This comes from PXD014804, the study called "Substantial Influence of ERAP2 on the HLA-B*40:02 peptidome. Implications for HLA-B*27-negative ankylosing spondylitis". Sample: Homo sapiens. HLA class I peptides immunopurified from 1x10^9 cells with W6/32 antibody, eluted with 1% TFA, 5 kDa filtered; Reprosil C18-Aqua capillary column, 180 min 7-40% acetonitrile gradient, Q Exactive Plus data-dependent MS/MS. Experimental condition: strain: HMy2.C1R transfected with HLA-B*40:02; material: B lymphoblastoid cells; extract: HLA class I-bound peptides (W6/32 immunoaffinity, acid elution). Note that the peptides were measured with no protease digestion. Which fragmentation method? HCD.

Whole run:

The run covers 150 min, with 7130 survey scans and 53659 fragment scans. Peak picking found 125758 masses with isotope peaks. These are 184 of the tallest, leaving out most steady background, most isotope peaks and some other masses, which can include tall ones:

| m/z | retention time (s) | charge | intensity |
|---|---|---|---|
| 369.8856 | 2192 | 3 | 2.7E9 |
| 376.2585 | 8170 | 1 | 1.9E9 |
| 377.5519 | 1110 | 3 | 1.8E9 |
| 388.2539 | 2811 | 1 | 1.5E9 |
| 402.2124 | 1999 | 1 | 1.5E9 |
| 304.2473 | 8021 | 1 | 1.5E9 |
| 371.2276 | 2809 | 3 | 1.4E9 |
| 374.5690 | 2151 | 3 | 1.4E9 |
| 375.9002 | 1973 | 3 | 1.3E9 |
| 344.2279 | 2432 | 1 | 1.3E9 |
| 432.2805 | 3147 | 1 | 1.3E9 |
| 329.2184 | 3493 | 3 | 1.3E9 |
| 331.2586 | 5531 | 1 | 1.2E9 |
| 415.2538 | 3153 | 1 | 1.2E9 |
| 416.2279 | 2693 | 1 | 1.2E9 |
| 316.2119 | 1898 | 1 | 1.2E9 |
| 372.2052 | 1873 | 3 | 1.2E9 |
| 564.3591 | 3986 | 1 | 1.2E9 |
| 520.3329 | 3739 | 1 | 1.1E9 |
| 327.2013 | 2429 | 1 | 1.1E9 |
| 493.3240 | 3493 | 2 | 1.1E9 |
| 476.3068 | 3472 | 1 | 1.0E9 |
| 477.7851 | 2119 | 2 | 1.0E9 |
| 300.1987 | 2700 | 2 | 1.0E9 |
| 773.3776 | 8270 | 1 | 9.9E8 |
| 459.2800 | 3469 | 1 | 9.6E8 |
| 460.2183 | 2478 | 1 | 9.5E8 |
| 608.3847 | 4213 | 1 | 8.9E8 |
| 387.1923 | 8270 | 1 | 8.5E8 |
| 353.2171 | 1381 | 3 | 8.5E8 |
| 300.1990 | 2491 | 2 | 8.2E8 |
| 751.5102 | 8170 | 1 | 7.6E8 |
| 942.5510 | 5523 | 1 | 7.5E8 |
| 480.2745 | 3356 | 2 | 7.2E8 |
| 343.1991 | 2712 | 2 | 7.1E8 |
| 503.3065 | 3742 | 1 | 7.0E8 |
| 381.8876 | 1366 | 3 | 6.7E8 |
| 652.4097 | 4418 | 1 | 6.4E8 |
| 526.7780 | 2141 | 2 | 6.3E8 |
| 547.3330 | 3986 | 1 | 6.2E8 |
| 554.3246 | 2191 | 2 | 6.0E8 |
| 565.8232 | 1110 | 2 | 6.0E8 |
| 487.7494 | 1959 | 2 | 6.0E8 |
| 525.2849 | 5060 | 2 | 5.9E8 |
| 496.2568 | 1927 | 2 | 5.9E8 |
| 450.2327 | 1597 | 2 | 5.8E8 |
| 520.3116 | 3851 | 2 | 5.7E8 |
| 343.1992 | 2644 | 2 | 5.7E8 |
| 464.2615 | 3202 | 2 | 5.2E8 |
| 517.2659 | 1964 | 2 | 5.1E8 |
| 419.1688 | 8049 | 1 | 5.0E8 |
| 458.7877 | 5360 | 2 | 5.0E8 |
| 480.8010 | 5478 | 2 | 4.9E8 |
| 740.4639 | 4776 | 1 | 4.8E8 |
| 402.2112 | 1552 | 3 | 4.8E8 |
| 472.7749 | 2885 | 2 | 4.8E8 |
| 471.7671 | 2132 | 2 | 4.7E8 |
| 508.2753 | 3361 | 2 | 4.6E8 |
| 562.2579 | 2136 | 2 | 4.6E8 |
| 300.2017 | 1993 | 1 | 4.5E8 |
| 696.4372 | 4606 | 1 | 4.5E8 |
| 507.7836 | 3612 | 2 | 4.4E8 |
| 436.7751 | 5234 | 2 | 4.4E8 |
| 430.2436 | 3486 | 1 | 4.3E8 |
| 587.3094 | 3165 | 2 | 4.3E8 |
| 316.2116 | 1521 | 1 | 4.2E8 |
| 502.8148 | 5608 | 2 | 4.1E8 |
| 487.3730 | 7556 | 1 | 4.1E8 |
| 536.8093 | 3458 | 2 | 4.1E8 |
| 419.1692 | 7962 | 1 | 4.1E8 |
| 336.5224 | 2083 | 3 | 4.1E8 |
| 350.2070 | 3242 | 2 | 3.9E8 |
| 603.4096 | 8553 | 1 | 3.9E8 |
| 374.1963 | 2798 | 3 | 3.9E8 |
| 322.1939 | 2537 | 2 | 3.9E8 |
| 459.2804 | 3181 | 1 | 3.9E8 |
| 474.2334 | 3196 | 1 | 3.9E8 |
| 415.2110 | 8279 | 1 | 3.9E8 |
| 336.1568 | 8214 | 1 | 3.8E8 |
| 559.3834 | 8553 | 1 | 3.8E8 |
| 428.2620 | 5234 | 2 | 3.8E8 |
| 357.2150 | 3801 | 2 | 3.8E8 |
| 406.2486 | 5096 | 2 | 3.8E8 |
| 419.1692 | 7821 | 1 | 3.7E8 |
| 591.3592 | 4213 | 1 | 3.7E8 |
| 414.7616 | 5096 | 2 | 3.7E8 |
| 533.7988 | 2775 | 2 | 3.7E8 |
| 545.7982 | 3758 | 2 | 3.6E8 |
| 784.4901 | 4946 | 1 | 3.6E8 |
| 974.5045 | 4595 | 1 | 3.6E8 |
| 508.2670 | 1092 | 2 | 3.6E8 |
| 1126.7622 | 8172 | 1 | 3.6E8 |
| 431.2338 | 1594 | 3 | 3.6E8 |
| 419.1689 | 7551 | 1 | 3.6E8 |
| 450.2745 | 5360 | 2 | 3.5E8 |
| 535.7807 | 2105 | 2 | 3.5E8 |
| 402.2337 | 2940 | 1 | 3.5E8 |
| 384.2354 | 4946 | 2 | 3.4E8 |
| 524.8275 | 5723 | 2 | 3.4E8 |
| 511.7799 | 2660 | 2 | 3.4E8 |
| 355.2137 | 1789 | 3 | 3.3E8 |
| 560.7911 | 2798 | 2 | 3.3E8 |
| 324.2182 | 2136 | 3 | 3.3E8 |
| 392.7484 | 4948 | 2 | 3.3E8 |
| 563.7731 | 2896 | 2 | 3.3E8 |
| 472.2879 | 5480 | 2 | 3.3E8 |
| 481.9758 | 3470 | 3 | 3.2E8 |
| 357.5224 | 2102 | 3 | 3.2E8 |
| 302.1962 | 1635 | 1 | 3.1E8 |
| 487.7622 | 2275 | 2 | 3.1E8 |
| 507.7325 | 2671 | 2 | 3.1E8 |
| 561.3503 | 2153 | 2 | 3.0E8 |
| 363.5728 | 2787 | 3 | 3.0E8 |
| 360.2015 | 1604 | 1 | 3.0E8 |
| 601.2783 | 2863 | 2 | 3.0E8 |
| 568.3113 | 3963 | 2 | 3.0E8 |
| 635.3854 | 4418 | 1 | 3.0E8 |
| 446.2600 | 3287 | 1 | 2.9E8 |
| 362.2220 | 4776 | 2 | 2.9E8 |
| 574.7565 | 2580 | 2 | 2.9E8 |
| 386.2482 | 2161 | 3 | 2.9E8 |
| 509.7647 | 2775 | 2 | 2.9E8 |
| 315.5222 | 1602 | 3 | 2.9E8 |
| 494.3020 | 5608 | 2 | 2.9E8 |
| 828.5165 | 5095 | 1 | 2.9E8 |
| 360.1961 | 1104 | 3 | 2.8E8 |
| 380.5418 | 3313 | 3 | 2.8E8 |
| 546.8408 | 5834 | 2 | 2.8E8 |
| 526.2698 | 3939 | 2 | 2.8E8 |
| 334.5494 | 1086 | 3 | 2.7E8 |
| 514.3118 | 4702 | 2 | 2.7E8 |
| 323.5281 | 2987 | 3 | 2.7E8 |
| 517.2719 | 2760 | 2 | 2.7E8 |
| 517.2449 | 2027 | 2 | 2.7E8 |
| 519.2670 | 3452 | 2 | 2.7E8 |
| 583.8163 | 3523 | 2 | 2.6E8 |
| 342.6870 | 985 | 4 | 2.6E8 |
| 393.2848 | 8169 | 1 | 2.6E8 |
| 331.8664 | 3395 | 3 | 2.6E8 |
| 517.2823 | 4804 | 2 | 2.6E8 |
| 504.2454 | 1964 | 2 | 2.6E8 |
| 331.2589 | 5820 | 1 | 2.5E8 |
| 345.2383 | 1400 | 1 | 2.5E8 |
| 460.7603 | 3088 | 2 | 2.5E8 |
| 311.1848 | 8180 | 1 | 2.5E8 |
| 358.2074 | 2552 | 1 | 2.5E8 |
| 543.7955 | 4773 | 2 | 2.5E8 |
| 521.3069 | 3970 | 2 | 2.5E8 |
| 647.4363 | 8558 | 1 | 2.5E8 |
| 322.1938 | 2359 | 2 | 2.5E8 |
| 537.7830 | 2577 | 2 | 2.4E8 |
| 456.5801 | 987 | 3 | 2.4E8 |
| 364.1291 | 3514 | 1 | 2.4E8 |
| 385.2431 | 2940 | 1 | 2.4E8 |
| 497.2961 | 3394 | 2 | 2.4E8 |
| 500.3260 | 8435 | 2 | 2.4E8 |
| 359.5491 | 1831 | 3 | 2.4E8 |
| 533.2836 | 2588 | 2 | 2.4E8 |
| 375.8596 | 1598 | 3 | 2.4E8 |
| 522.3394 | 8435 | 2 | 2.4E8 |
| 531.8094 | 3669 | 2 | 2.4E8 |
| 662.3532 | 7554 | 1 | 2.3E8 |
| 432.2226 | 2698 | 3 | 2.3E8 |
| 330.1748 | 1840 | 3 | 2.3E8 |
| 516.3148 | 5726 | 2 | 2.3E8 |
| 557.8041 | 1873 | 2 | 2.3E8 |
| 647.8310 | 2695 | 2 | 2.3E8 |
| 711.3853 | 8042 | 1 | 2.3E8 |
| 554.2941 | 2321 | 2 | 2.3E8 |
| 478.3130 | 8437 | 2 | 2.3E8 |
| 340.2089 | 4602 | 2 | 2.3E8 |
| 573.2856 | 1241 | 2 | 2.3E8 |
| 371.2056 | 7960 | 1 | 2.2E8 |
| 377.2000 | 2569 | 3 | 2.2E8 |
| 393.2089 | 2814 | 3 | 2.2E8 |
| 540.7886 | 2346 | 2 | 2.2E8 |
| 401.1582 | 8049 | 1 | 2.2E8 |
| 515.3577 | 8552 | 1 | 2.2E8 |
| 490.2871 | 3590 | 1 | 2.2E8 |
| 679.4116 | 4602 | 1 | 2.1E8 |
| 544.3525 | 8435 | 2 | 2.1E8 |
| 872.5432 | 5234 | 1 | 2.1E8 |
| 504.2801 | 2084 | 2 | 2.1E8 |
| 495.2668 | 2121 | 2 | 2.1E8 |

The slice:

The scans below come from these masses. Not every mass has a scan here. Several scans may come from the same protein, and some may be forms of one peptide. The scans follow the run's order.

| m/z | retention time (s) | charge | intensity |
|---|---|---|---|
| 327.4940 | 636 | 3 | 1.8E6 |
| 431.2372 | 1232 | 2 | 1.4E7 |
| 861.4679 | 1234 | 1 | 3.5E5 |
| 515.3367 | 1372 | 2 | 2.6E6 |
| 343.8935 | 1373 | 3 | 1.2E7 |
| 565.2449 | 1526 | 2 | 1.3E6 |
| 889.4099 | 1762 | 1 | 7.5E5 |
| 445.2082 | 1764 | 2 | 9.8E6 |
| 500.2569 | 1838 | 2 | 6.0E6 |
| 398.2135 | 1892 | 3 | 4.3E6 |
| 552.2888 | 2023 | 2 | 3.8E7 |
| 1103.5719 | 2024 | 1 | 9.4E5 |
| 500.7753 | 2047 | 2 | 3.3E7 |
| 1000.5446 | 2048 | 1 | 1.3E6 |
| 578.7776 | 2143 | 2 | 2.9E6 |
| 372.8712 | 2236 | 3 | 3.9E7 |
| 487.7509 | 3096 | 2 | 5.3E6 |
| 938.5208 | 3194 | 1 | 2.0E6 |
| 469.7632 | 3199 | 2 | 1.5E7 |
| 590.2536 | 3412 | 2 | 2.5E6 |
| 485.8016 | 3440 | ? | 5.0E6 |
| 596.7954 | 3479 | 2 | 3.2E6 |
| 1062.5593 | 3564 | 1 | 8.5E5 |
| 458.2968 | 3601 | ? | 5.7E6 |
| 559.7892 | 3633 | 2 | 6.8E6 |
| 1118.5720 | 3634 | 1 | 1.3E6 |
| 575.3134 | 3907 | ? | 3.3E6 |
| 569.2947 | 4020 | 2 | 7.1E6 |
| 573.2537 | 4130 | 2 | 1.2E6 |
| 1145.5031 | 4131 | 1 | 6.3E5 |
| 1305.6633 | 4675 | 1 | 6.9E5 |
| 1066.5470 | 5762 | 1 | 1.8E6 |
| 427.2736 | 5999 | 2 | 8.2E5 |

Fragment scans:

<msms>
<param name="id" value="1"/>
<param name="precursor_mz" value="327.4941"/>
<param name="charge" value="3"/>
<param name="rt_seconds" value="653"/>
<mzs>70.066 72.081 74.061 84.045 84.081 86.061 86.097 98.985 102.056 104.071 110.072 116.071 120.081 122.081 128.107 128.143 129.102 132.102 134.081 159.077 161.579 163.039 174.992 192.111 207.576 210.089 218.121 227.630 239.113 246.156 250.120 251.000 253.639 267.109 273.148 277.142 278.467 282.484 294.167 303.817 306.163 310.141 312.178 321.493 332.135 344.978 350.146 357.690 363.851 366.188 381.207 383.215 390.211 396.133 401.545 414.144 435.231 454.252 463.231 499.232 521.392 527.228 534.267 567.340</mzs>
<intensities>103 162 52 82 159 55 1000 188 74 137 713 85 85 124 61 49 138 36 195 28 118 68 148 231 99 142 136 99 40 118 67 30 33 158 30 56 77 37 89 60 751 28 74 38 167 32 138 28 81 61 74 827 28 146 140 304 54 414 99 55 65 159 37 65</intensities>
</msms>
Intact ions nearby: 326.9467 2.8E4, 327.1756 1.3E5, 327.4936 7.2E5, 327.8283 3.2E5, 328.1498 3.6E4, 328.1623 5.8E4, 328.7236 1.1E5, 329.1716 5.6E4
Fragment ions: y2 = 246.156; y3 = 383.215; y3++ = 192.111; y4 = 454.252; y4++ = 227.630; y5 = 567.340; y6++ = 357.690; b2 = 267.109; b3 = 414.144; b3++ = 207.576; b4 = 527.228; y3-NH3 = 366.188; b3-CH4SO = 350.146; b3-H2O = 396.133; b4-CH4SO = 463.231; b5-CH4SO = 534.267; a2 = 239.113; a4 = 499.232; parent-CH4SO+++ = 306.163; parent-H2O+++ = 321.493; int HR = 294.167; E-H2O immonium = 84.045; L/I immonium = 86.097; E immonium = 102.056; H immonium = 110.072
Top candidate: HEM[Oxidation]LAHRA [highly likely, 90%]
From: Influenza virus NS1A-binding protein (IVNS1ABP, Q9Y6Y0)

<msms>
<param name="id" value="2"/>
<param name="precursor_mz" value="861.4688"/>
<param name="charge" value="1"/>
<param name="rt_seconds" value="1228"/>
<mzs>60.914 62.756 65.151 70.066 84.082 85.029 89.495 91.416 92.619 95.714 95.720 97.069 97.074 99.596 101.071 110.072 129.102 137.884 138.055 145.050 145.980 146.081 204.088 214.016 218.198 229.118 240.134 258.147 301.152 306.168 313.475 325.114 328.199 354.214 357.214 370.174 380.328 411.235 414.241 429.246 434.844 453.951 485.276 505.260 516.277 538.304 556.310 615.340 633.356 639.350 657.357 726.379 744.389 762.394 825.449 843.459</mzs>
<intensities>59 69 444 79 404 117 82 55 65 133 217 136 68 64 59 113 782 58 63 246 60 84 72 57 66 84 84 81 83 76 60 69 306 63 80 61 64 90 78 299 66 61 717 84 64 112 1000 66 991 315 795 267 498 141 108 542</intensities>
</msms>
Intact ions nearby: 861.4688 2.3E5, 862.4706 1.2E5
Fragment ions: y3 = 306.168; y6 = 505.260; y7 = 633.356; y8 = 762.394; b2 = 229.118; b3 = 357.214; b4 = 414.241; b5 = 485.276; b6 = 556.310; b7 = 657.357; b8 = 744.389; y7-H2O = 615.340; b6-H2O = 538.304; b7-H2O = 639.350; b8-H2O = 726.379; parent-H2O = 843.459; int EK-H2O = 240.134; int EK = 258.147; int GAAT = 301.152; int KGAA = 328.199; K-NH3 immonium = 84.082
Top candidate: VEKGAATSV [almost certain, 99%]
From: N-acylneuraminate cytidylyltransferase (CMAS, Q8NFW8)

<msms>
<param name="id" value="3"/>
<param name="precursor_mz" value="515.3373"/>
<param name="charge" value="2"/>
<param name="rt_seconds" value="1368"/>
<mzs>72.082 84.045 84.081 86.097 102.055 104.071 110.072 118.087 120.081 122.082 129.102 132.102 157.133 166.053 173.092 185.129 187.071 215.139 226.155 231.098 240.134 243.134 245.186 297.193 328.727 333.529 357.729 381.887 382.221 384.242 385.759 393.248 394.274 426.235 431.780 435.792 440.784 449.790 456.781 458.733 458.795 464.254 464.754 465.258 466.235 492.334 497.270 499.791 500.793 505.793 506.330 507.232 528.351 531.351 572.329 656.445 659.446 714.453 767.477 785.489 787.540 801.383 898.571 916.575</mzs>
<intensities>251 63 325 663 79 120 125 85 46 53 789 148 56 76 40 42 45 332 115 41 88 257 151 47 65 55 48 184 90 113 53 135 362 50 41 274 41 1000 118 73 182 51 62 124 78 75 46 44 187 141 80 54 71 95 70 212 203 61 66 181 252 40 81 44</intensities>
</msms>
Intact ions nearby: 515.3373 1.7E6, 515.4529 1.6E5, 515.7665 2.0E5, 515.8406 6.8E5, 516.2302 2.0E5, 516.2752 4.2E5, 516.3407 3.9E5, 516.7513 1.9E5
Fragment ions: y1 = 132.102; y2 = 245.186; y5 = 531.351; y6 = 659.446; y7 = 787.540; y7++ = 394.274; y8 = 916.575; y8++ = 458.795; b2 = 243.134; b6 = 714.453; b6++ = 357.729; b7 = 785.489; b7++ = 393.248; b8 = 898.571; b8++ = 449.790; y7-NH3++ = 385.759; b7-H2O = 767.477; b7-H2O++ = 384.242; b8-H2O++ = 440.784; a2 = 215.139; parent-H2O++ = 506.330; int AI-CO = 157.133; int AI = 185.129; E-H2O immonium = 84.045; K-NH3 immonium = 84.081; L/I immonium = 86.097; E immonium = 102.055
Top candidate: LEKKSKAII [almost certain, 99%]
From: Eukaryotic translation initiation factor 4 gamma 1 (EIF4G1, Q04637)

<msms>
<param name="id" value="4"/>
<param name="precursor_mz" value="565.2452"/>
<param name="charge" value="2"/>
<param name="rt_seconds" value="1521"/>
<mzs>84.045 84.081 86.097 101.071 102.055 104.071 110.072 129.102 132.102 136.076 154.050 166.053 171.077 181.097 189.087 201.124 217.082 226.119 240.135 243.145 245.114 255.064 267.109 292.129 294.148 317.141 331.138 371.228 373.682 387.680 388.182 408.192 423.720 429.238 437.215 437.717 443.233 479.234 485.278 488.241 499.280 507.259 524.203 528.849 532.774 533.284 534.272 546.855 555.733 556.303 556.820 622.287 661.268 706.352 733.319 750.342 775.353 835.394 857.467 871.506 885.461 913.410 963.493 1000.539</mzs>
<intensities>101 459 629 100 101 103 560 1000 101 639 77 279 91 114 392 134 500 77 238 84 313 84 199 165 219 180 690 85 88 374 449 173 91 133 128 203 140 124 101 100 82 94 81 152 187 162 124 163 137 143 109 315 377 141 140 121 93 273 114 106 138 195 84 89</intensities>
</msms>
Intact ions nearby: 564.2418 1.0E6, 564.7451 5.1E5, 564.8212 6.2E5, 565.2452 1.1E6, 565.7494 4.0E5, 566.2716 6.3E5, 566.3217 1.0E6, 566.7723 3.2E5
Fragment ions: y1 = 166.053; y2 = 294.148; y3 = 408.192; y4 = 507.259; y5 = 622.287; y6 = 750.342; y7 = 913.410; b2 = 217.082; y6-NH3 = 733.319; a2 = 189.087; E-H2O immonium = 84.045; K-NH3 immonium = 84.081; Q immonium = 101.071; E immonium = 102.055; Y immonium = 136.076
Top candidate: SEYQDVNKM[Oxidation] [almost certain, 99%]
From: Rho GTPase-activating protein 44 (ARHGAP44, Q17R89)

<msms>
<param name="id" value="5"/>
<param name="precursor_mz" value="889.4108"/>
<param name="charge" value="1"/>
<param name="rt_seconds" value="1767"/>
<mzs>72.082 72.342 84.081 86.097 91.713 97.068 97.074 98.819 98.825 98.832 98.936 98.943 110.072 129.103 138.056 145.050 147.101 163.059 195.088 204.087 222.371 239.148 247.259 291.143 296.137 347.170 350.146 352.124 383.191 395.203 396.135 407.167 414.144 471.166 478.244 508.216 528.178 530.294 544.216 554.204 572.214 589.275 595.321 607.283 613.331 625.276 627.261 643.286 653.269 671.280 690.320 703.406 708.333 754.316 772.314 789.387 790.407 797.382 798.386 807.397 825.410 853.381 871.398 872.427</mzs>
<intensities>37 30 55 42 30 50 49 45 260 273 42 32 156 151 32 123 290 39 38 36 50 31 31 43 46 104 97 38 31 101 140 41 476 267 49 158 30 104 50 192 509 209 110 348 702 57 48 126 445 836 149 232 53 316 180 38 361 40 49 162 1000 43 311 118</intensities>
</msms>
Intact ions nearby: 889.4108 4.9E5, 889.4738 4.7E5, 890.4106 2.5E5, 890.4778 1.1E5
Fragment ions: y6 = 613.331; b3 = 414.144; b4 = 471.166; b5 = 572.214; b6 = 671.280; y6-H2O = 595.321; b3-CH4SO = 350.146; b4-CH4SO = 407.167; b5-CH4SO = 508.216; b5-H2O = 554.204; b6-CH4SO = 607.283; b6-H2O = 653.269; b7-CH4SO = 708.333; b7-H2O = 754.316; a5 = 544.216; a6 = 643.286; parent-CH4SO = 825.410; parent-H2O = 871.398; int HG = 195.088; int HGT = 296.137; int HGTV = 395.203; V immonium = 72.082; H immonium = 110.072
Top candidate: M[Oxidation]EHGTVTV [almost certain, 99%]
From: Cell division control protein 45 homolog (CDC45, O75419)

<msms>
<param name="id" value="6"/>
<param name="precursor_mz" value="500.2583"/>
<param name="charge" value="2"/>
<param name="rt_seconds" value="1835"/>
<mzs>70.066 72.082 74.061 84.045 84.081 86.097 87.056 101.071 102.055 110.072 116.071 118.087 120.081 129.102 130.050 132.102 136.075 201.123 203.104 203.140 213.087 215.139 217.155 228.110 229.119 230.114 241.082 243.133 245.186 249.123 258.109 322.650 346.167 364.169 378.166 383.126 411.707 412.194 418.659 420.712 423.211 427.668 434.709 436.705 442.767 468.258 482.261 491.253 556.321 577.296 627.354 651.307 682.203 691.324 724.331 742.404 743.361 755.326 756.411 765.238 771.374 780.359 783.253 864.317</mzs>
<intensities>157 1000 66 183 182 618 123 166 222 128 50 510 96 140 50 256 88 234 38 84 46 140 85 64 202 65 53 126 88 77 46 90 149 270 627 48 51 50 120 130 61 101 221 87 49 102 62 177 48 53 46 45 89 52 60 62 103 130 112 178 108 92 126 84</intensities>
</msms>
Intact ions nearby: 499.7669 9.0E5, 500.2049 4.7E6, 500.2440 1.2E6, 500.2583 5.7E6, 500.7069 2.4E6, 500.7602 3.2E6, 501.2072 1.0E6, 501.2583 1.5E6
Fragment ions: y1 = 132.102; y2 = 245.186; b3 = 423.211; b6 = 755.326; b6++ = 378.166; b7++ = 434.709; b6-CH4SO = 691.324; parent-CH4SO++ = 468.258; parent-H2O++ = 491.253; E-H2O immonium = 84.045; L/I immonium = 86.097; Q immonium = 101.071; E immonium = 102.055; H immonium = 110.072
Top candidate: REHM[Oxidation]GQLL [more likely than not, 80%]
From: Eukaryotic translation initiation factor 4 gamma 1 (EIF4G1, Q04637), if the peptide is right

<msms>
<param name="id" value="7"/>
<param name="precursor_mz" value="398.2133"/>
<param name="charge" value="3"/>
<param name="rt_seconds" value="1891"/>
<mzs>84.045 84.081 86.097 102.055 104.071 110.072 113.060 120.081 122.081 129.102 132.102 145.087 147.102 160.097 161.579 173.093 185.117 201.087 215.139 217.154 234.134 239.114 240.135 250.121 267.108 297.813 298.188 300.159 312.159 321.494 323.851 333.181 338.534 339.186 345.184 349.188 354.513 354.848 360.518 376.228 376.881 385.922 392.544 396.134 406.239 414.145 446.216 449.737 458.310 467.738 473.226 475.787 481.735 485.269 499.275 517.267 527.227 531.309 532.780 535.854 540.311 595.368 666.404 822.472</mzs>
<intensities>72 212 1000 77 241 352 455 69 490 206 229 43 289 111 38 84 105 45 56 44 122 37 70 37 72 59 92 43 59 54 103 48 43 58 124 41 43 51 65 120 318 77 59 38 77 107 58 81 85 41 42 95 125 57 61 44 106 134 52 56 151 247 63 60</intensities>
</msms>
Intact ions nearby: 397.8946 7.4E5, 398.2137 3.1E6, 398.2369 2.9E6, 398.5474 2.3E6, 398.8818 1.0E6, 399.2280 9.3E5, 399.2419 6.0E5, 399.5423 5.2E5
Against scan 1, this peptide measures about 212.16 Da heavier. Recurring here: scan 1's b2, b3 and b4. Moved by the same mass, divided by the ion's charge: that scan's y2 to 458.310 (y4 here), y3 to 595.368 (y5 here), y3++ to 298.188 (y5++ here), y4 to 666.404 (y6 here).
Fragment ions: y1 = 132.102; y4 = 458.310; y5 = 595.368; y5++ = 298.188; y6 = 666.404; b2 = 267.108; b3 = 414.145; b4 = 527.227; b7++ = 446.216; b8++ = 481.735; b3-H2O = 396.134; b8-NH3++ = 473.226; a2 = 239.114; parent-CH4SO+++ = 376.881; E-H2O immonium = 84.045; L/I immonium = 86.097; E immonium = 102.055; H immonium = 110.072
Top candidate: HEM[Oxidation]LAHRAVL [almost certain, 99%]
From: Influenza virus NS1A-binding protein (IVNS1ABP, Q9Y6Y0)

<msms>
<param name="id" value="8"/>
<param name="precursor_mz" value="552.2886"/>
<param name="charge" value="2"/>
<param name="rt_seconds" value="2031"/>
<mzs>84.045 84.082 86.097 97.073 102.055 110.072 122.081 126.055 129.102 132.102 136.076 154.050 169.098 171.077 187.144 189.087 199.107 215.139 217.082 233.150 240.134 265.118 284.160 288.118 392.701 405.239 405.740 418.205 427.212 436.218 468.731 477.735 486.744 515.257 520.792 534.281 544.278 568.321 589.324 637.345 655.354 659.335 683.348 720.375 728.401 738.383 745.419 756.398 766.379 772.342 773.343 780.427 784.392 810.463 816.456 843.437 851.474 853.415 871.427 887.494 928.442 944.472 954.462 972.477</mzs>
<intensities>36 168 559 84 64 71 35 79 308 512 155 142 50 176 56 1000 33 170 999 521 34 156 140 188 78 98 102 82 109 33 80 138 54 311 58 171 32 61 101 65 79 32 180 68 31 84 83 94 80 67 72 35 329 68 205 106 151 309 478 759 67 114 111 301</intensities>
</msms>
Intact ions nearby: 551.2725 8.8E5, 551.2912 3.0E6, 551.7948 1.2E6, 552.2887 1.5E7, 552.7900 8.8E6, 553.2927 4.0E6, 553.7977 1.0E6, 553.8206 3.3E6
Fragment ions: y1 = 132.102; y2 = 233.150; y6 = 589.324; y7 = 745.419; y8 = 816.456; y9 = 887.494; b2 = 217.082; b3 = 288.118; b5 = 515.257; b7 = 683.348; b8 = 784.392; b8++ = 392.701; b9 = 871.427; b9++ = 436.218; b10 = 972.477; b10++ = 486.744; y2-H2O = 215.139; b8-H2O = 766.379; b9-H2O = 853.415; b9-H2O++ = 427.212; b10-H2O = 954.462; b10-H2O++ = 477.735; a2 = 189.087; a7 = 655.354; a8 = 756.398; a9 = 843.437; int PA = 169.098; E-H2O immonium = 84.045; L/I immonium = 86.097; E immonium = 102.055
Top candidate: SEAARPATSTL [almost certain, 99%]
From: Eukaryotic translation initiation factor 4 gamma 1 (EIF4G1, Q04637)

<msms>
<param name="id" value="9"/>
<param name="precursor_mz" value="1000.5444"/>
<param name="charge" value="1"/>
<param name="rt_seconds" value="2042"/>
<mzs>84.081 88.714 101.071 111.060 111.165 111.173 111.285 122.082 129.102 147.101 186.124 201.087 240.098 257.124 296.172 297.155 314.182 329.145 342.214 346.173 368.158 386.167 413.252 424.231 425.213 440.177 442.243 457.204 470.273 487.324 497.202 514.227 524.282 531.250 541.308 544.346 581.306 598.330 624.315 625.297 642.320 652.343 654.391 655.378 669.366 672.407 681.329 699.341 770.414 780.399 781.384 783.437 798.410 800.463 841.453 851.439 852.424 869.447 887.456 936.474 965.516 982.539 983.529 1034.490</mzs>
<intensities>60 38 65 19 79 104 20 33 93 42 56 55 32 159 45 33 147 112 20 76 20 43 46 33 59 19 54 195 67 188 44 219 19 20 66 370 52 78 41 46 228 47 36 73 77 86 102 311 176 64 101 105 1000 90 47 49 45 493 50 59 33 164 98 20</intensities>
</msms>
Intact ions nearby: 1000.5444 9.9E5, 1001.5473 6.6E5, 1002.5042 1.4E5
Fragment ions: y5 = 487.324; y6 = 544.346; y7 = 672.407; y8 = 800.463; b2 = 201.087; b3 = 329.145; b4 = 457.204; b5 = 514.227; b6 = 642.320; b7 = 699.341; b8 = 798.410; b9 = 869.447; y7-NH3 = 655.378; y8-NH3 = 783.437; b5-NH3 = 497.202; b6-H2O = 624.315; b6-NH3 = 625.297; b7-H2O = 681.329; b8-H2O = 780.399; b8-NH3 = 781.384; b9-H2O = 851.439; b9-NH3 = 852.424; a8 = 770.414; a9 = 841.453; parent-H2O = 982.539; int GK = 186.124; int QQ = 257.124; int QGK = 314.182; int GKGV = 342.214; int EQQ-H2O = 368.158; int EQQ = 386.167; int QQGK = 442.243; K-NH3 immonium = 84.081; Q immonium = 101.071
Top candidate: AEQQGKGVAL [almost certain, 99%]
From: Eukaryotic translation initiation factor 4 gamma 1 (EIF4G1, Q04637)

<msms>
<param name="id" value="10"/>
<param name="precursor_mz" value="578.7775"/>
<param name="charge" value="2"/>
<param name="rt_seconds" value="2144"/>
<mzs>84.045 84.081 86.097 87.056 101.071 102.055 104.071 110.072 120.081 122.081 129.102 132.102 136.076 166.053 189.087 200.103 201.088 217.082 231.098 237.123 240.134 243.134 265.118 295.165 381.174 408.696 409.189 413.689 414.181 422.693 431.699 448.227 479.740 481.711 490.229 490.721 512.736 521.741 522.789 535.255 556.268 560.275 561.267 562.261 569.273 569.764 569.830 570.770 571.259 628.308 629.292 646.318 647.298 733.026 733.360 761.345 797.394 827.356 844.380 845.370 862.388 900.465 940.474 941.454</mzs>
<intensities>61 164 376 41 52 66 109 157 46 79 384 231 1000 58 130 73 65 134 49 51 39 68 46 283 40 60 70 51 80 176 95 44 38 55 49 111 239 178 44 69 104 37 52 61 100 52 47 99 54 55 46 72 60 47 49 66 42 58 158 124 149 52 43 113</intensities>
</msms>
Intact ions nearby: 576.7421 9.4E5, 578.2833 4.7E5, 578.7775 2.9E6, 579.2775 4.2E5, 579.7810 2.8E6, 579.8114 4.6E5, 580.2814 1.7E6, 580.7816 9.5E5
Fragment ions: y1 = 132.102; y2 = 295.165; y8 = 940.474; b2 = 217.082; b6 = 647.298; b7 = 761.345; b7++ = 381.174; b8 = 862.388; b8++ = 431.699; b6-H2O = 629.292; b8-H2O = 844.380; b8-NH3 = 845.370; b8-H2O++ = 422.693; a2 = 189.087; int TY-CO = 237.123; int TY = 265.118; E-H2O immonium = 84.045; K-NH3 immonium = 84.081; L/I immonium = 86.097; N immonium = 87.056; E immonium = 102.055; Y immonium = 136.076
Top candidate: SEKTSNNTYL [almost certain, 99%]
From: Influenza virus NS1A-binding protein (IVNS1ABP, Q9Y6Y0)

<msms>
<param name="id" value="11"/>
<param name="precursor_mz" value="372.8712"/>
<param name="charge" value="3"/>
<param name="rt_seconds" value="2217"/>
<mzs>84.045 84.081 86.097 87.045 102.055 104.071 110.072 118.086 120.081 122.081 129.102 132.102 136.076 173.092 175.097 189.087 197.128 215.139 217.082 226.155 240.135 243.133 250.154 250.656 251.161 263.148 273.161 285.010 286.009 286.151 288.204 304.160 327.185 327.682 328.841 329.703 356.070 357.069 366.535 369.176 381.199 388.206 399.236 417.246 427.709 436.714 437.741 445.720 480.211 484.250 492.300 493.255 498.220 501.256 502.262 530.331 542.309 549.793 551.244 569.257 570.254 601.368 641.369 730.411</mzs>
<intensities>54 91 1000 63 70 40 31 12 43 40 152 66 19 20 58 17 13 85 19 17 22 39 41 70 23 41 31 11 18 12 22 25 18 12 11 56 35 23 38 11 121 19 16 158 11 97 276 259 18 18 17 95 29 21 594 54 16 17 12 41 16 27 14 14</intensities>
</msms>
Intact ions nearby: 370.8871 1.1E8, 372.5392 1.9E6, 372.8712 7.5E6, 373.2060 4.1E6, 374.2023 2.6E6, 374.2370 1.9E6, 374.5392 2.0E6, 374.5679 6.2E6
Fragment ions: y1 = 132.102; y3 = 417.246; y4++ = 273.161; y6++ = 381.199; y7++ = 437.741; y8++ = 502.262; b2 = 243.133; b8++ = 493.255; y3-H2O = 399.236; b8-H2O++ = 484.250; a2 = 215.139; int ES-CO = 189.087; int ES = 217.082; int RE = 286.151; E-H2O immonium = 84.045; L/I immonium = 86.097; E immonium = 102.055
Top candidate: LELESQREL [less likely, 25%] / LERQELESL [less likely, 10%]
The fragments do not clearly separate these candidates.
From: Inhibin beta C chain (INHBC, P55103), if the peptide is right

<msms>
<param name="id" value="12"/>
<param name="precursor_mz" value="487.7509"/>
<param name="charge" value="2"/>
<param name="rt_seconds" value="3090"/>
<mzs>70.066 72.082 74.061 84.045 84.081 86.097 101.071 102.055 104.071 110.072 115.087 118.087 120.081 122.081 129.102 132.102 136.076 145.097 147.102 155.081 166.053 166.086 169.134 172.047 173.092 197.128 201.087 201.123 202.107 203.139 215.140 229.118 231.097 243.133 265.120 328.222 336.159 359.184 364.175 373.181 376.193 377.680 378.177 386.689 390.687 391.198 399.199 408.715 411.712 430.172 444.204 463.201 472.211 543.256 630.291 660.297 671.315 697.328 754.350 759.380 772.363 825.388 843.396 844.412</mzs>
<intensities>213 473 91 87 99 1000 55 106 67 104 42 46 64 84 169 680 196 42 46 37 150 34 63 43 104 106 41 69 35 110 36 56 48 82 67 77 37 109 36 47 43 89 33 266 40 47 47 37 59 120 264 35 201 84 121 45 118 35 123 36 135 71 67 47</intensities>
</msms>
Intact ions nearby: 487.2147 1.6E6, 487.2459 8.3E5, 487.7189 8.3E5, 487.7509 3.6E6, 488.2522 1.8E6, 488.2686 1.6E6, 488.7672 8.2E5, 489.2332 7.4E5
Fragment ions: y1 = 132.102; y2 = 203.139; b3 = 430.172; b4 = 543.256; b5 = 671.315; b5++ = 336.159; b6 = 772.363; b6++ = 386.689; b7 = 843.396; b6-H2O = 754.350; b6-H2O++ = 377.680; b7-H2O = 825.388; a2 = 265.120; int TA-CO = 145.097; int TA-H2O = 155.081; int TA = 173.092; T immonium = 74.061; E-H2O immonium = 84.045; L/I immonium = 86.097; Q immonium = 101.071; E immonium = 102.055; H immonium = 110.072; Y immonium = 136.076
Top candidate: YEHIQTAL [almost certain, 98%]
From: Mitochondrial-processing peptidase subunit alpha (PMPCA, Q10713)

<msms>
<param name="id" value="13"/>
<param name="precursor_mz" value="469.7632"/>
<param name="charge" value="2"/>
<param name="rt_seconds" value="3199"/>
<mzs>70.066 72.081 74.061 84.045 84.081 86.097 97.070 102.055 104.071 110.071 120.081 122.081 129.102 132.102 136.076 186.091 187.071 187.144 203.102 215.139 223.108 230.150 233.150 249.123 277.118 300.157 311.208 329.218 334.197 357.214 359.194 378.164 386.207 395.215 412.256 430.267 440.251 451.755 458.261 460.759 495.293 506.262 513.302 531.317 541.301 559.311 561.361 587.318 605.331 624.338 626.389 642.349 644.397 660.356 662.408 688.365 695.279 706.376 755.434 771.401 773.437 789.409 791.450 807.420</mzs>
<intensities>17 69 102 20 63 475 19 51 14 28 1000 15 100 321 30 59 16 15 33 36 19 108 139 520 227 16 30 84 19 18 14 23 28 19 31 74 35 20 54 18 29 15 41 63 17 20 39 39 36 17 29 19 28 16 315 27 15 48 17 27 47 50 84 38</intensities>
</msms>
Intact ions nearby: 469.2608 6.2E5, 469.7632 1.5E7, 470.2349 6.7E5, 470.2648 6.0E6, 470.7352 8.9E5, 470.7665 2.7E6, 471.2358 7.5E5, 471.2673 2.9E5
Fragment ions: y1 = 132.102; y2 = 233.150; y3 = 334.197; y5 = 561.361; y6 = 662.408; y7 = 791.450; b2 = 277.118; b3 = 378.164; b4 = 506.262; b5 = 605.331; b6 = 706.376; b7 = 807.420; y2-H2O = 215.139; y6-H2O = 644.397; y7-H2O = 773.437; b5-H2O = 587.318; b6-H2O = 688.365; b7-H2O = 789.409; b7-H2O++ = 395.215; a2 = 249.123; parent-H2O++ = 460.759; int TT = 203.102; int TK = 230.150; int TKV-H2O = 311.208; int TKV = 329.218; int ETK = 359.194; int TKVT = 430.267; int ETKV = 458.261; V immonium = 72.081; T immonium = 74.061; E-H2O immonium = 84.045; K-NH3 immonium = 84.081; L/I immonium = 86.097; E immonium = 102.055; F immonium = 120.081
Top candidate: FETKVTTL [almost certain, 99%]
From: Mitochondrial-processing peptidase subunit alpha (PMPCA, Q10713)

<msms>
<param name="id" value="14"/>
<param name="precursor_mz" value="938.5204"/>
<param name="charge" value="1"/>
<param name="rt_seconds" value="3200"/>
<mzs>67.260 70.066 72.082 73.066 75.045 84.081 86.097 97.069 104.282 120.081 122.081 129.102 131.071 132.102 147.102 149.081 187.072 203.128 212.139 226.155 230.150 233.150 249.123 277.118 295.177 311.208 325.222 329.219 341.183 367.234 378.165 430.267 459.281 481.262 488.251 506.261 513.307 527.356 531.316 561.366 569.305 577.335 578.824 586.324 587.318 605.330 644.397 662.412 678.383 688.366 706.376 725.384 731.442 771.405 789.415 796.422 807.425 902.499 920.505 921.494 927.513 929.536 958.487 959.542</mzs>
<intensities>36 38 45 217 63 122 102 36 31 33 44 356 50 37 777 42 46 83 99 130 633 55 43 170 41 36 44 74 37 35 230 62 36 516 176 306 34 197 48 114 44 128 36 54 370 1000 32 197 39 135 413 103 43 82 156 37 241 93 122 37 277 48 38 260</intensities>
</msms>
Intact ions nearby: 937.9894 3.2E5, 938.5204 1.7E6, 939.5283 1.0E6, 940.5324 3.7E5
Same neutral mass as scan 13, in a different charge state and at about the same time. Shared peaks include scan 13's b4, b5, b6, b7, y1, y2, y5 and y6.
Fragment ions: y1 = 132.102; y2 = 233.150; y5 = 561.366; y6 = 662.412; b2 = 277.118; b3 = 378.165; b4 = 506.261; b5 = 605.330; b6 = 706.376; b7 = 807.425; y6-H2O = 644.397; b4-H2O = 488.251; b5-H2O = 587.318; b6-H2O = 688.366; b7-H2O = 789.415; a2 = 249.123; a5 = 577.335; a6 = 678.383; parent-H2O = 920.505; parent-NH3 = 921.494; int TK-H2O = 212.139; int TK = 230.150; int TKV-H2O = 311.208; int TKV = 329.219; int TKVT = 430.267; V immonium = 72.082; K-NH3 immonium = 84.081; L/I immonium = 86.097; F immonium = 120.081
Top candidate: FETKVTTL [almost certain, 99%]
From: Mitochondrial-processing peptidase subunit alpha (PMPCA, Q10713)

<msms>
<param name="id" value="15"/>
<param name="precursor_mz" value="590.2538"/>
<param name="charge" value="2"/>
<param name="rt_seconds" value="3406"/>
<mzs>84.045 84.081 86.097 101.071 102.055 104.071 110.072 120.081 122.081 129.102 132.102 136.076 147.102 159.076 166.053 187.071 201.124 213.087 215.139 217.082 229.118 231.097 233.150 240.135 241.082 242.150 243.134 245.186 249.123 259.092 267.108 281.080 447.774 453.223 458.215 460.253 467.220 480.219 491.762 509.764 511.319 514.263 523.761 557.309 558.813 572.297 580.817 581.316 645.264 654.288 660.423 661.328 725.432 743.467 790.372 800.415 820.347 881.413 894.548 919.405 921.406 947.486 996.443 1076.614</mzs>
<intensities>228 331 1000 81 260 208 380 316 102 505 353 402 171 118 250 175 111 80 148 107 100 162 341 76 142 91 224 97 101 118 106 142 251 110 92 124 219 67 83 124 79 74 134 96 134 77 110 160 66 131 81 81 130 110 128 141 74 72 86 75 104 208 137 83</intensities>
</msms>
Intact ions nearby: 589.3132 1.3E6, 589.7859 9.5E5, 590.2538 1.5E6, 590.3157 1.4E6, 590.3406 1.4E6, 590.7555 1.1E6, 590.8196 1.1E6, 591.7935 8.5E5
Fragment ions: y1 = 166.053; y2 = 281.080; y5 = 645.264; y7 = 921.406; b2 = 259.092; y2-CH4SO = 217.082; b2-H2O = 241.082; b5-H2O = 654.288; b7-H2O = 881.413; b8-H2O = 996.443; a1 = 102.055; a2 = 231.097; int HLND = 480.219; E-H2O immonium = 84.045; L/I immonium = 86.097; H immonium = 110.072; Y immonium = 136.076
Top candidate: EEYLHLNDM[Oxidation] [almost certain, 99%]
From: Eukaryotic translation initiation factor 4 gamma 1 (EIF4G1, Q04637)

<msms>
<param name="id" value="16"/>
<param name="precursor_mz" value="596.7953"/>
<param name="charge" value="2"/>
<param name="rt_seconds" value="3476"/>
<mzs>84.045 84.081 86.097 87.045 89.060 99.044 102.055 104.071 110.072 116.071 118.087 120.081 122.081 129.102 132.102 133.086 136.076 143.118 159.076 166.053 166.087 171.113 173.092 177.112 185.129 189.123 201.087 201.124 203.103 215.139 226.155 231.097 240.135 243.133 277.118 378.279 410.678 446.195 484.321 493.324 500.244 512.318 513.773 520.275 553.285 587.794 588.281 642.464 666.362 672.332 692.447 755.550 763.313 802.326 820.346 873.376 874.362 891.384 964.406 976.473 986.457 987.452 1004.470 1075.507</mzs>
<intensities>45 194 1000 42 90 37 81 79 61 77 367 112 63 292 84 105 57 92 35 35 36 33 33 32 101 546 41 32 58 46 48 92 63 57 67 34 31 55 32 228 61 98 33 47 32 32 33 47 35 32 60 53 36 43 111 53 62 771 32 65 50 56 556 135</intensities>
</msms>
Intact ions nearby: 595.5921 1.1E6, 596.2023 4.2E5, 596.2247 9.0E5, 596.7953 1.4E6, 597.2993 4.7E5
Fragment ions: y1 = 118.087; y2 = 189.123; b7 = 820.346; b7++ = 410.678; b8 = 891.384; b8++ = 446.195; b9 = 1004.470; b10 = 1075.507; y2-H2O = 171.113; b2-H2O = 240.135; b8-H2O = 873.376; b8-NH3 = 874.362; b9-H2O = 986.457; b9-NH3 = 987.452; a9 = 976.473; parent-H2O++ = 587.794; parent-NH3++ = 588.281; int AL = 185.129; int EF = 277.118; E-H2O immonium = 84.045; K-NH3 immonium = 84.081; L/I immonium = 86.097; E immonium = 102.055; F immonium = 120.081
Top candidate: KEFNEDGALAV [almost certain, 99%]
From: Heterogeneous nuclear ribonucleoprotein Q (SYNCRIP, O60506)

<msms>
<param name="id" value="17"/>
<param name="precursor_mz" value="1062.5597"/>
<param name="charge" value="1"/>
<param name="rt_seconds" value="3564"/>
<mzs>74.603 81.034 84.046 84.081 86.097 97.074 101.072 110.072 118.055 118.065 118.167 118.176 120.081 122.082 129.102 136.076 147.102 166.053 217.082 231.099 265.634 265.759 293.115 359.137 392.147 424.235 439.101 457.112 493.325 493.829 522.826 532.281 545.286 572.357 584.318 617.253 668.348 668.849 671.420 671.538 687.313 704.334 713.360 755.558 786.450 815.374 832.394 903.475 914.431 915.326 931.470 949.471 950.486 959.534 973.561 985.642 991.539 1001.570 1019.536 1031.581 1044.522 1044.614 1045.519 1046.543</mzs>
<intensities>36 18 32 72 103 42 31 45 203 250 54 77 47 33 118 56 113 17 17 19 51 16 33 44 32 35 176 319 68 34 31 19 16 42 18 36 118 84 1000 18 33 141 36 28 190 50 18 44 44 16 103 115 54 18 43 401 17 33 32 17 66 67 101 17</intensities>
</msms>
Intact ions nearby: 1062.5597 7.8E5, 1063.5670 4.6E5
Fragment ions: y5 = 572.357; y6 = 671.420; y7 = 786.450; b3 = 392.147; b6 = 704.334; b7 = 832.394; b8 = 931.470; b6-NH3 = 687.313; b7-NH3 = 815.374; b8-NH3 = 914.431; a8 = 903.475; parent-NH3 = 1045.519; E-H2O immonium = 84.046; L/I immonium = 86.097; Q immonium = 101.072; F immonium = 120.081
Top candidate: FEDVGRQVL [almost certain, 99%]
From: Mitochondrial-processing peptidase subunit alpha (PMPCA, Q10713)

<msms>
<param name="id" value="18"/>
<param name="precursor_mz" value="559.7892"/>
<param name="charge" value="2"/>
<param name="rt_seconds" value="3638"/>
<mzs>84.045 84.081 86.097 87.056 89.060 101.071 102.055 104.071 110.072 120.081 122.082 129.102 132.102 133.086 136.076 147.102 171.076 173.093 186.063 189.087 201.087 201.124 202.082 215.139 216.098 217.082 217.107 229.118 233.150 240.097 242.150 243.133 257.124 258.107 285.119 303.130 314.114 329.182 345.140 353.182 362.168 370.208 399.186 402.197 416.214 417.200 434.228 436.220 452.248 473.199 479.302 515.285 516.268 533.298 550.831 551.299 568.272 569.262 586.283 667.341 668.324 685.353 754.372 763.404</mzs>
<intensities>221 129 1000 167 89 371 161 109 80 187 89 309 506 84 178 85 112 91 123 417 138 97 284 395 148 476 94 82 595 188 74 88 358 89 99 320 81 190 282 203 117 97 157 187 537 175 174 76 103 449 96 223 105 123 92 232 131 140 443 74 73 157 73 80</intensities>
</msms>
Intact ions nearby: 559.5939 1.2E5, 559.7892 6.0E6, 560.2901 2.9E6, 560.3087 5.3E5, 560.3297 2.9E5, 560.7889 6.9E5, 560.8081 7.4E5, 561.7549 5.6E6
Fragment ions: y1 = 132.102; y2 = 233.150; y4 = 434.228; y5 = 533.298; b2 = 217.082; b3 = 345.140; b4 = 473.199; b5 = 586.283; b6 = 685.353; y2-H2O = 215.139; y3-H2O = 329.182; y4-H2O = 416.214; y4-NH3 = 417.200; y5-H2O = 515.285; y5-NH3 = 516.268; b5-H2O = 568.272; b5-NH3 = 569.262; b6-H2O = 667.341; b6-NH3 = 668.324; b7-H2O = 754.372; a2 = 189.087; int SN = 202.082; int NT = 216.098; int EQ-H2O = 240.097; int QI = 242.150; int QQ = 257.124; int EQ = 258.107; int SNT-H2O = 285.119; int SNT = 303.130; int QQI = 370.208; int VSNT = 402.197; E-H2O immonium = 84.045; L/I immonium = 86.097; N immonium = 87.056; Q immonium = 101.071; E immonium = 102.055
Top candidate: SEQQIVSNTL [almost certain, 99%]
From: Eukaryotic translation initiation factor 4 gamma 1 (EIF4G1, Q04637)

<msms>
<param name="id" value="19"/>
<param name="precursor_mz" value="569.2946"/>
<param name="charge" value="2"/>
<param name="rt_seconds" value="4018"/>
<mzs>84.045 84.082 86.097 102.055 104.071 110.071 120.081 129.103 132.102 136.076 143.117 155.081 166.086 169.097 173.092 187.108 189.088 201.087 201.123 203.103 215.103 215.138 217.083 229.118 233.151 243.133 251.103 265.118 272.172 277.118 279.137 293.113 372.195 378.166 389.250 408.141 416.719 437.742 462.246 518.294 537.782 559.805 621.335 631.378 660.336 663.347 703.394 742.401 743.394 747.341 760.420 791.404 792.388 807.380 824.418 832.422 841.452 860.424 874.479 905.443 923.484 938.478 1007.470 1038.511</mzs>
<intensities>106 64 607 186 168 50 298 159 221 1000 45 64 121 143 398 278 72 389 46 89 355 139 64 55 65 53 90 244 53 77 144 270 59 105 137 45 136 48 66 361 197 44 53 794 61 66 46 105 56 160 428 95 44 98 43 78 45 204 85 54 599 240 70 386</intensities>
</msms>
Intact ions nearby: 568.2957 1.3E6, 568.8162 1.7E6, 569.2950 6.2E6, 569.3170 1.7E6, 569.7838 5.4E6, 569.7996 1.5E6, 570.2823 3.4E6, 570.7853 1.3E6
Fragment ions: y1 = 132.102; y2 = 233.151; y3 = 389.250; y4 = 518.294; y5 = 631.378; y6 = 760.420; y7 = 923.484; y7++ = 462.246; y8 = 1038.511; b2 = 215.103; b3 = 378.166; b7 = 905.443; y2-H2O = 215.138; y6-NH3 = 743.394; a2 = 187.108; int EL = 243.133; int YE-CO = 265.118; int YE = 293.113; int DYE = 408.141; E-H2O immonium = 84.045; L/I immonium = 86.097; E immonium = 102.055; Y immonium = 136.076
Top candidate: VDYELERTL [almost certain, 99%]
From: U11/U12 small nuclear ribonucleoprotein 35 kDa protein (SNRNP35, Q16560)

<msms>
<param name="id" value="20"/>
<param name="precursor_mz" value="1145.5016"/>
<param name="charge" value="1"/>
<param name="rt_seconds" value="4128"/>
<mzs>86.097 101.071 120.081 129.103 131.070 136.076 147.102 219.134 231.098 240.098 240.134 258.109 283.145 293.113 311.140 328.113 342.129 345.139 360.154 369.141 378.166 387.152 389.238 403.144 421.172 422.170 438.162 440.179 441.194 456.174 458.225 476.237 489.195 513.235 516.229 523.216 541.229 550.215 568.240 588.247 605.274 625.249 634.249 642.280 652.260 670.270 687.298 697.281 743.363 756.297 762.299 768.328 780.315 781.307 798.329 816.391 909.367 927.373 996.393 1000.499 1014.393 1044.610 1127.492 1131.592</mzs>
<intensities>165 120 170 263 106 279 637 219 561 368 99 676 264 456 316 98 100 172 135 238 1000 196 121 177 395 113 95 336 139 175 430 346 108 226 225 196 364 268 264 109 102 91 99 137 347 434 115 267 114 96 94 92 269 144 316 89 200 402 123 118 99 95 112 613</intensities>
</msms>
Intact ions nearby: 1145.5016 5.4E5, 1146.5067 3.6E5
Fragment ions: y2 = 219.134; y4 = 476.237; y5 = 605.274; b2 = 231.098; b3 = 378.166; b4 = 541.229; b5 = 670.270; b6 = 798.329; b7 = 927.373; y4-H2O = 458.225; y5-NH3 = 588.247; b4-H2O = 523.216; b5-H2O = 652.260; b6-H2O = 780.315; b6-NH3 = 781.307; b7-H2O = 909.367; b8-H2O = 996.393; a4 = 513.235; a5 = 642.280; parent-H2O = 1127.492; int EQ-H2O = 240.098; int EQ = 258.109; int FY-CO = 283.145; int YE = 293.113; int FY = 311.140; int QES = 345.139; int EQE-H2O = 369.141; int EQE = 387.152; int YEQ = 421.172; int EFY-H2O = 422.170; int EFY = 440.179; int YEQE = 550.215; int FYEQ = 568.240; L/I immonium = 86.097; Q immonium = 101.071; F immonium = 120.081; Y immonium = 136.076
Top candidate: TEFYEQESI [almost certain, 99%]
From: Transformation/transcription domain-associated protein (TRRAP, Q9Y4A5)

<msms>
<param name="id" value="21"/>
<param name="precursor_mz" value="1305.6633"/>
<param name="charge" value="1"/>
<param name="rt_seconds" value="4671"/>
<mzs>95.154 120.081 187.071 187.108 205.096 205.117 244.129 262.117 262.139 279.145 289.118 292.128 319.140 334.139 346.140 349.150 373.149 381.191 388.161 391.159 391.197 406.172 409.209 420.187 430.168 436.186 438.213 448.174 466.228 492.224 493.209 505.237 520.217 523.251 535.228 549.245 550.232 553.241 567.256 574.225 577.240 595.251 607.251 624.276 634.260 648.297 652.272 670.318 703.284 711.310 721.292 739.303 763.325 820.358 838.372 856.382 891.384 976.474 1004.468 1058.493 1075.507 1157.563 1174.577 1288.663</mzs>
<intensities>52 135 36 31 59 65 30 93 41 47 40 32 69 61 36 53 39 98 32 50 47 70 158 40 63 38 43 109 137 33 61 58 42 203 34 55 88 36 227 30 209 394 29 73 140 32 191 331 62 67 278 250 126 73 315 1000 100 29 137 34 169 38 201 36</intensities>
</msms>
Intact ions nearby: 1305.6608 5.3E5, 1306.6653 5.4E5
Compared with scan 16, this peptide measures about 113.08 Da heavier. Shared peaks include that scan's b8, b9 and b10.
Fragment ions: b5 = 648.297; b6 = 763.325; b8 = 891.384; b9 = 1004.468; b10 = 1075.507; b11 = 1174.577; a9 = 976.474; F immonium = 120.081
Top candidate: KEFNEDGALAVL [almost certain, 99%]
From: Heterogeneous nuclear ribonucleoprotein Q (SYNCRIP, O60506)

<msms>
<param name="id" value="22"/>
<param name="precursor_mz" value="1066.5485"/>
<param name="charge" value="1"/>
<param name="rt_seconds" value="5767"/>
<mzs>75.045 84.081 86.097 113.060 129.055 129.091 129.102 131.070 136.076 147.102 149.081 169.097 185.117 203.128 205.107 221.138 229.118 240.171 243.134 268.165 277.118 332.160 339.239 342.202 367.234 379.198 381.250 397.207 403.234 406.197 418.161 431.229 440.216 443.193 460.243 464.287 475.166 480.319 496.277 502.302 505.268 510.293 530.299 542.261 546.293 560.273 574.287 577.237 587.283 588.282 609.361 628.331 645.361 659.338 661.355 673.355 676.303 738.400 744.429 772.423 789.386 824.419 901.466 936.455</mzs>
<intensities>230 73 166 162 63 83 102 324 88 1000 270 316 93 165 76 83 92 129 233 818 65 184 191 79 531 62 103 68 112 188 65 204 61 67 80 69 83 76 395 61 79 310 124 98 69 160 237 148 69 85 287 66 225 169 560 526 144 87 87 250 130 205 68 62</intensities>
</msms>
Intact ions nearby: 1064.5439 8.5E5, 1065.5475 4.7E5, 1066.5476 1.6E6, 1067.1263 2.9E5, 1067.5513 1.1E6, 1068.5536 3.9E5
Fragment ions: y6 = 661.355; y7 = 824.419; b2 = 243.134; b3 = 406.197; b5 = 574.287; b6 = 673.355; b7 = 772.423; b8 = 901.466; y2-H2O = 277.118; y5-H2O = 546.293; a6 = 645.361; a7 = 744.429; int PAV = 268.165; int YPA = 332.160; int PAVV = 367.234; int YPAV = 431.229; int PAVVE = 496.277; L/I immonium = 86.097; Y immonium = 136.076
Top candidate: LEYPAVVEF [almost certain, 99%]
From: Regulator of nonsense transcripts 3A (UPF3A, Q9H1J1)

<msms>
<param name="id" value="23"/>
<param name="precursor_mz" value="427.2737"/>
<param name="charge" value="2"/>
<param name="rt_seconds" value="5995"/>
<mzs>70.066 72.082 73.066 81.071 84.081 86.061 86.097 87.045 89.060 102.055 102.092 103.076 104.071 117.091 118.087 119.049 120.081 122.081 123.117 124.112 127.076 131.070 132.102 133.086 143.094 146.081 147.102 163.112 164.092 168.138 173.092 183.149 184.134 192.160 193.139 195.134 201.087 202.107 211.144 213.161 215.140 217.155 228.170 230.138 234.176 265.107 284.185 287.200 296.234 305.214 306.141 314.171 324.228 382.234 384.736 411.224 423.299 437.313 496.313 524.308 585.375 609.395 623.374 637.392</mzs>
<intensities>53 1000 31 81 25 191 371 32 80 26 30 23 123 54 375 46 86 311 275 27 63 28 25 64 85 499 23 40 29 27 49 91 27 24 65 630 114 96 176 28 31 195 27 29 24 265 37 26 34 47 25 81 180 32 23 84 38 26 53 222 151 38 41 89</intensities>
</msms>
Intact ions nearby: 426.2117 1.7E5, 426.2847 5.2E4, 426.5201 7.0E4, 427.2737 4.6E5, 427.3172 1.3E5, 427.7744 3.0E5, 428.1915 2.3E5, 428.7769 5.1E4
Fragment ions: y1 = 118.087; y2 = 217.155; b2 = 201.087; b3 = 314.171; b4 = 411.224; b5 = 524.308; b6 = 637.392; a2 = 173.092; a5 = 496.313; a6 = 609.395; int LPI = 324.228; int PIIV = 423.299; int LPII = 437.313; P immonium = 70.066; V immonium = 72.082; L/I immonium = 86.097; E immonium = 102.055
Top candidate: AELPIIVV [almost certain, 98%]
From: Transformation/transcription domain-associated protein (TRRAP, Q9Y4A5)

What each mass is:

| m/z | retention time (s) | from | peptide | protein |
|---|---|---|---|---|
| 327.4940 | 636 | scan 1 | HEM[Oxidation]LAHRA | IVNS1ABP |
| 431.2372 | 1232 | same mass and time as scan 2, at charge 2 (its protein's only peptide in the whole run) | VEKGAATSV | CMAS (rests on one peptide) |
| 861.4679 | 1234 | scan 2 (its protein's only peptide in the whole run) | VEKGAATSV | CMAS (rests on one peptide) |
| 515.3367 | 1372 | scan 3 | LEKKSKAII | EIF4G1 |
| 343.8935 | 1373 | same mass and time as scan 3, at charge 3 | LEKKSKAII | EIF4G1 |
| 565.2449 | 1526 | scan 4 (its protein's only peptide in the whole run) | SEYQDVNKM[Oxidation] | ARHGAP44 (rests on one peptide) |
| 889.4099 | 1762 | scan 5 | M[Oxidation]EHGTVTV | CDC45 |
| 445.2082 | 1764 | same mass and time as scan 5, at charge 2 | M[Oxidation]EHGTVTV | CDC45 |
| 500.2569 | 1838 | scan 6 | REHM[Oxidation]GQLL (uncertain) | EIF4G1, if the peptide is right |
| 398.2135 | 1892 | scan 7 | HEM[Oxidation]LAHRAVL | IVNS1ABP |
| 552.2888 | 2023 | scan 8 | SEAARPATSTL | EIF4G1 |
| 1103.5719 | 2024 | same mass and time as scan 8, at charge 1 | SEAARPATSTL | EIF4G1 |
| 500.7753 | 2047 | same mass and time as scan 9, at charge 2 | AEQQGKGVAL | EIF4G1 |
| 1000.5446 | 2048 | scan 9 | AEQQGKGVAL | EIF4G1 |
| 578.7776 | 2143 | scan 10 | SEKTSNNTYL | IVNS1ABP |
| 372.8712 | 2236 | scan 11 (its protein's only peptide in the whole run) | LELESQREL (only a guess) | INHBC, if the peptide is right (rests on one peptide) |
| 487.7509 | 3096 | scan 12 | YEHIQTAL | PMPCA |
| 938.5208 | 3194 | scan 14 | FETKVTTL | PMPCA |
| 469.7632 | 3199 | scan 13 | FETKVTTL | PMPCA |
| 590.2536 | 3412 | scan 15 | EEYLHLNDM[Oxidation] | EIF4G1 |
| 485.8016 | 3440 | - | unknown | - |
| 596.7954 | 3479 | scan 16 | KEFNEDGALAV | SYNCRIP |
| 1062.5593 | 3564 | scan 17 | FEDVGRQVL | PMPCA |
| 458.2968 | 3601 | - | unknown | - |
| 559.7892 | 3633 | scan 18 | SEQQIVSNTL | EIF4G1 |
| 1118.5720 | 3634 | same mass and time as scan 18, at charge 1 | SEQQIVSNTL | EIF4G1 |
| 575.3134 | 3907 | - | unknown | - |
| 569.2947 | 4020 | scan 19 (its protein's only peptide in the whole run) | VDYELERTL | SNRNP35 (rests on one peptide) |
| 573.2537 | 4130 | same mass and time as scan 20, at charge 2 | TEFYEQESI | TRRAP |
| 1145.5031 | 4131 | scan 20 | TEFYEQESI | TRRAP |
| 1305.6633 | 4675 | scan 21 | KEFNEDGALAVL | SYNCRIP |
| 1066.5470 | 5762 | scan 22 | LEYPAVVEF | UPF3A |
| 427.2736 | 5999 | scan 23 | AELPIIVV | TRRAP |

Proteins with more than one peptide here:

- Scans 1, 7 and 10: 3 peptides of Influenza virus NS1A-binding protein (IVNS1ABP, Q9Y6Y0). These scans cover residues 41-50 and 294-303 of its 642 residues.
- Scans 3, 8, 9, 15 and 18: 5 peptides of Eukaryotic translation initiation factor 4 gamma 1 (EIF4G1, Q04637). These scans cover residues 1110-1120, 1242-1259, 1469-1478 and 1570-1579 of its 1599 residues. Scan 6 may belong here too.
- Scans 12, 13, 14 and 17: 3 peptides of Mitochondrial-processing peptidase subunit alpha (PMPCA, Q10713). These scans cover residues 65-72, 446-454 and 503-510 of its 525 residues.
- Scans 16 and 21: 2 peptides of Heterogeneous nuclear ribonucleoprotein Q (SYNCRIP, O60506). These scans cover residues 66-77 of its 623 residues.
- Scans 20 and 23: 2 peptides of Transformation/transcription domain-associated protein (TRRAP, Q9Y4A5). These scans cover residues 226-233 and 2729-2737 of its 3859 residues.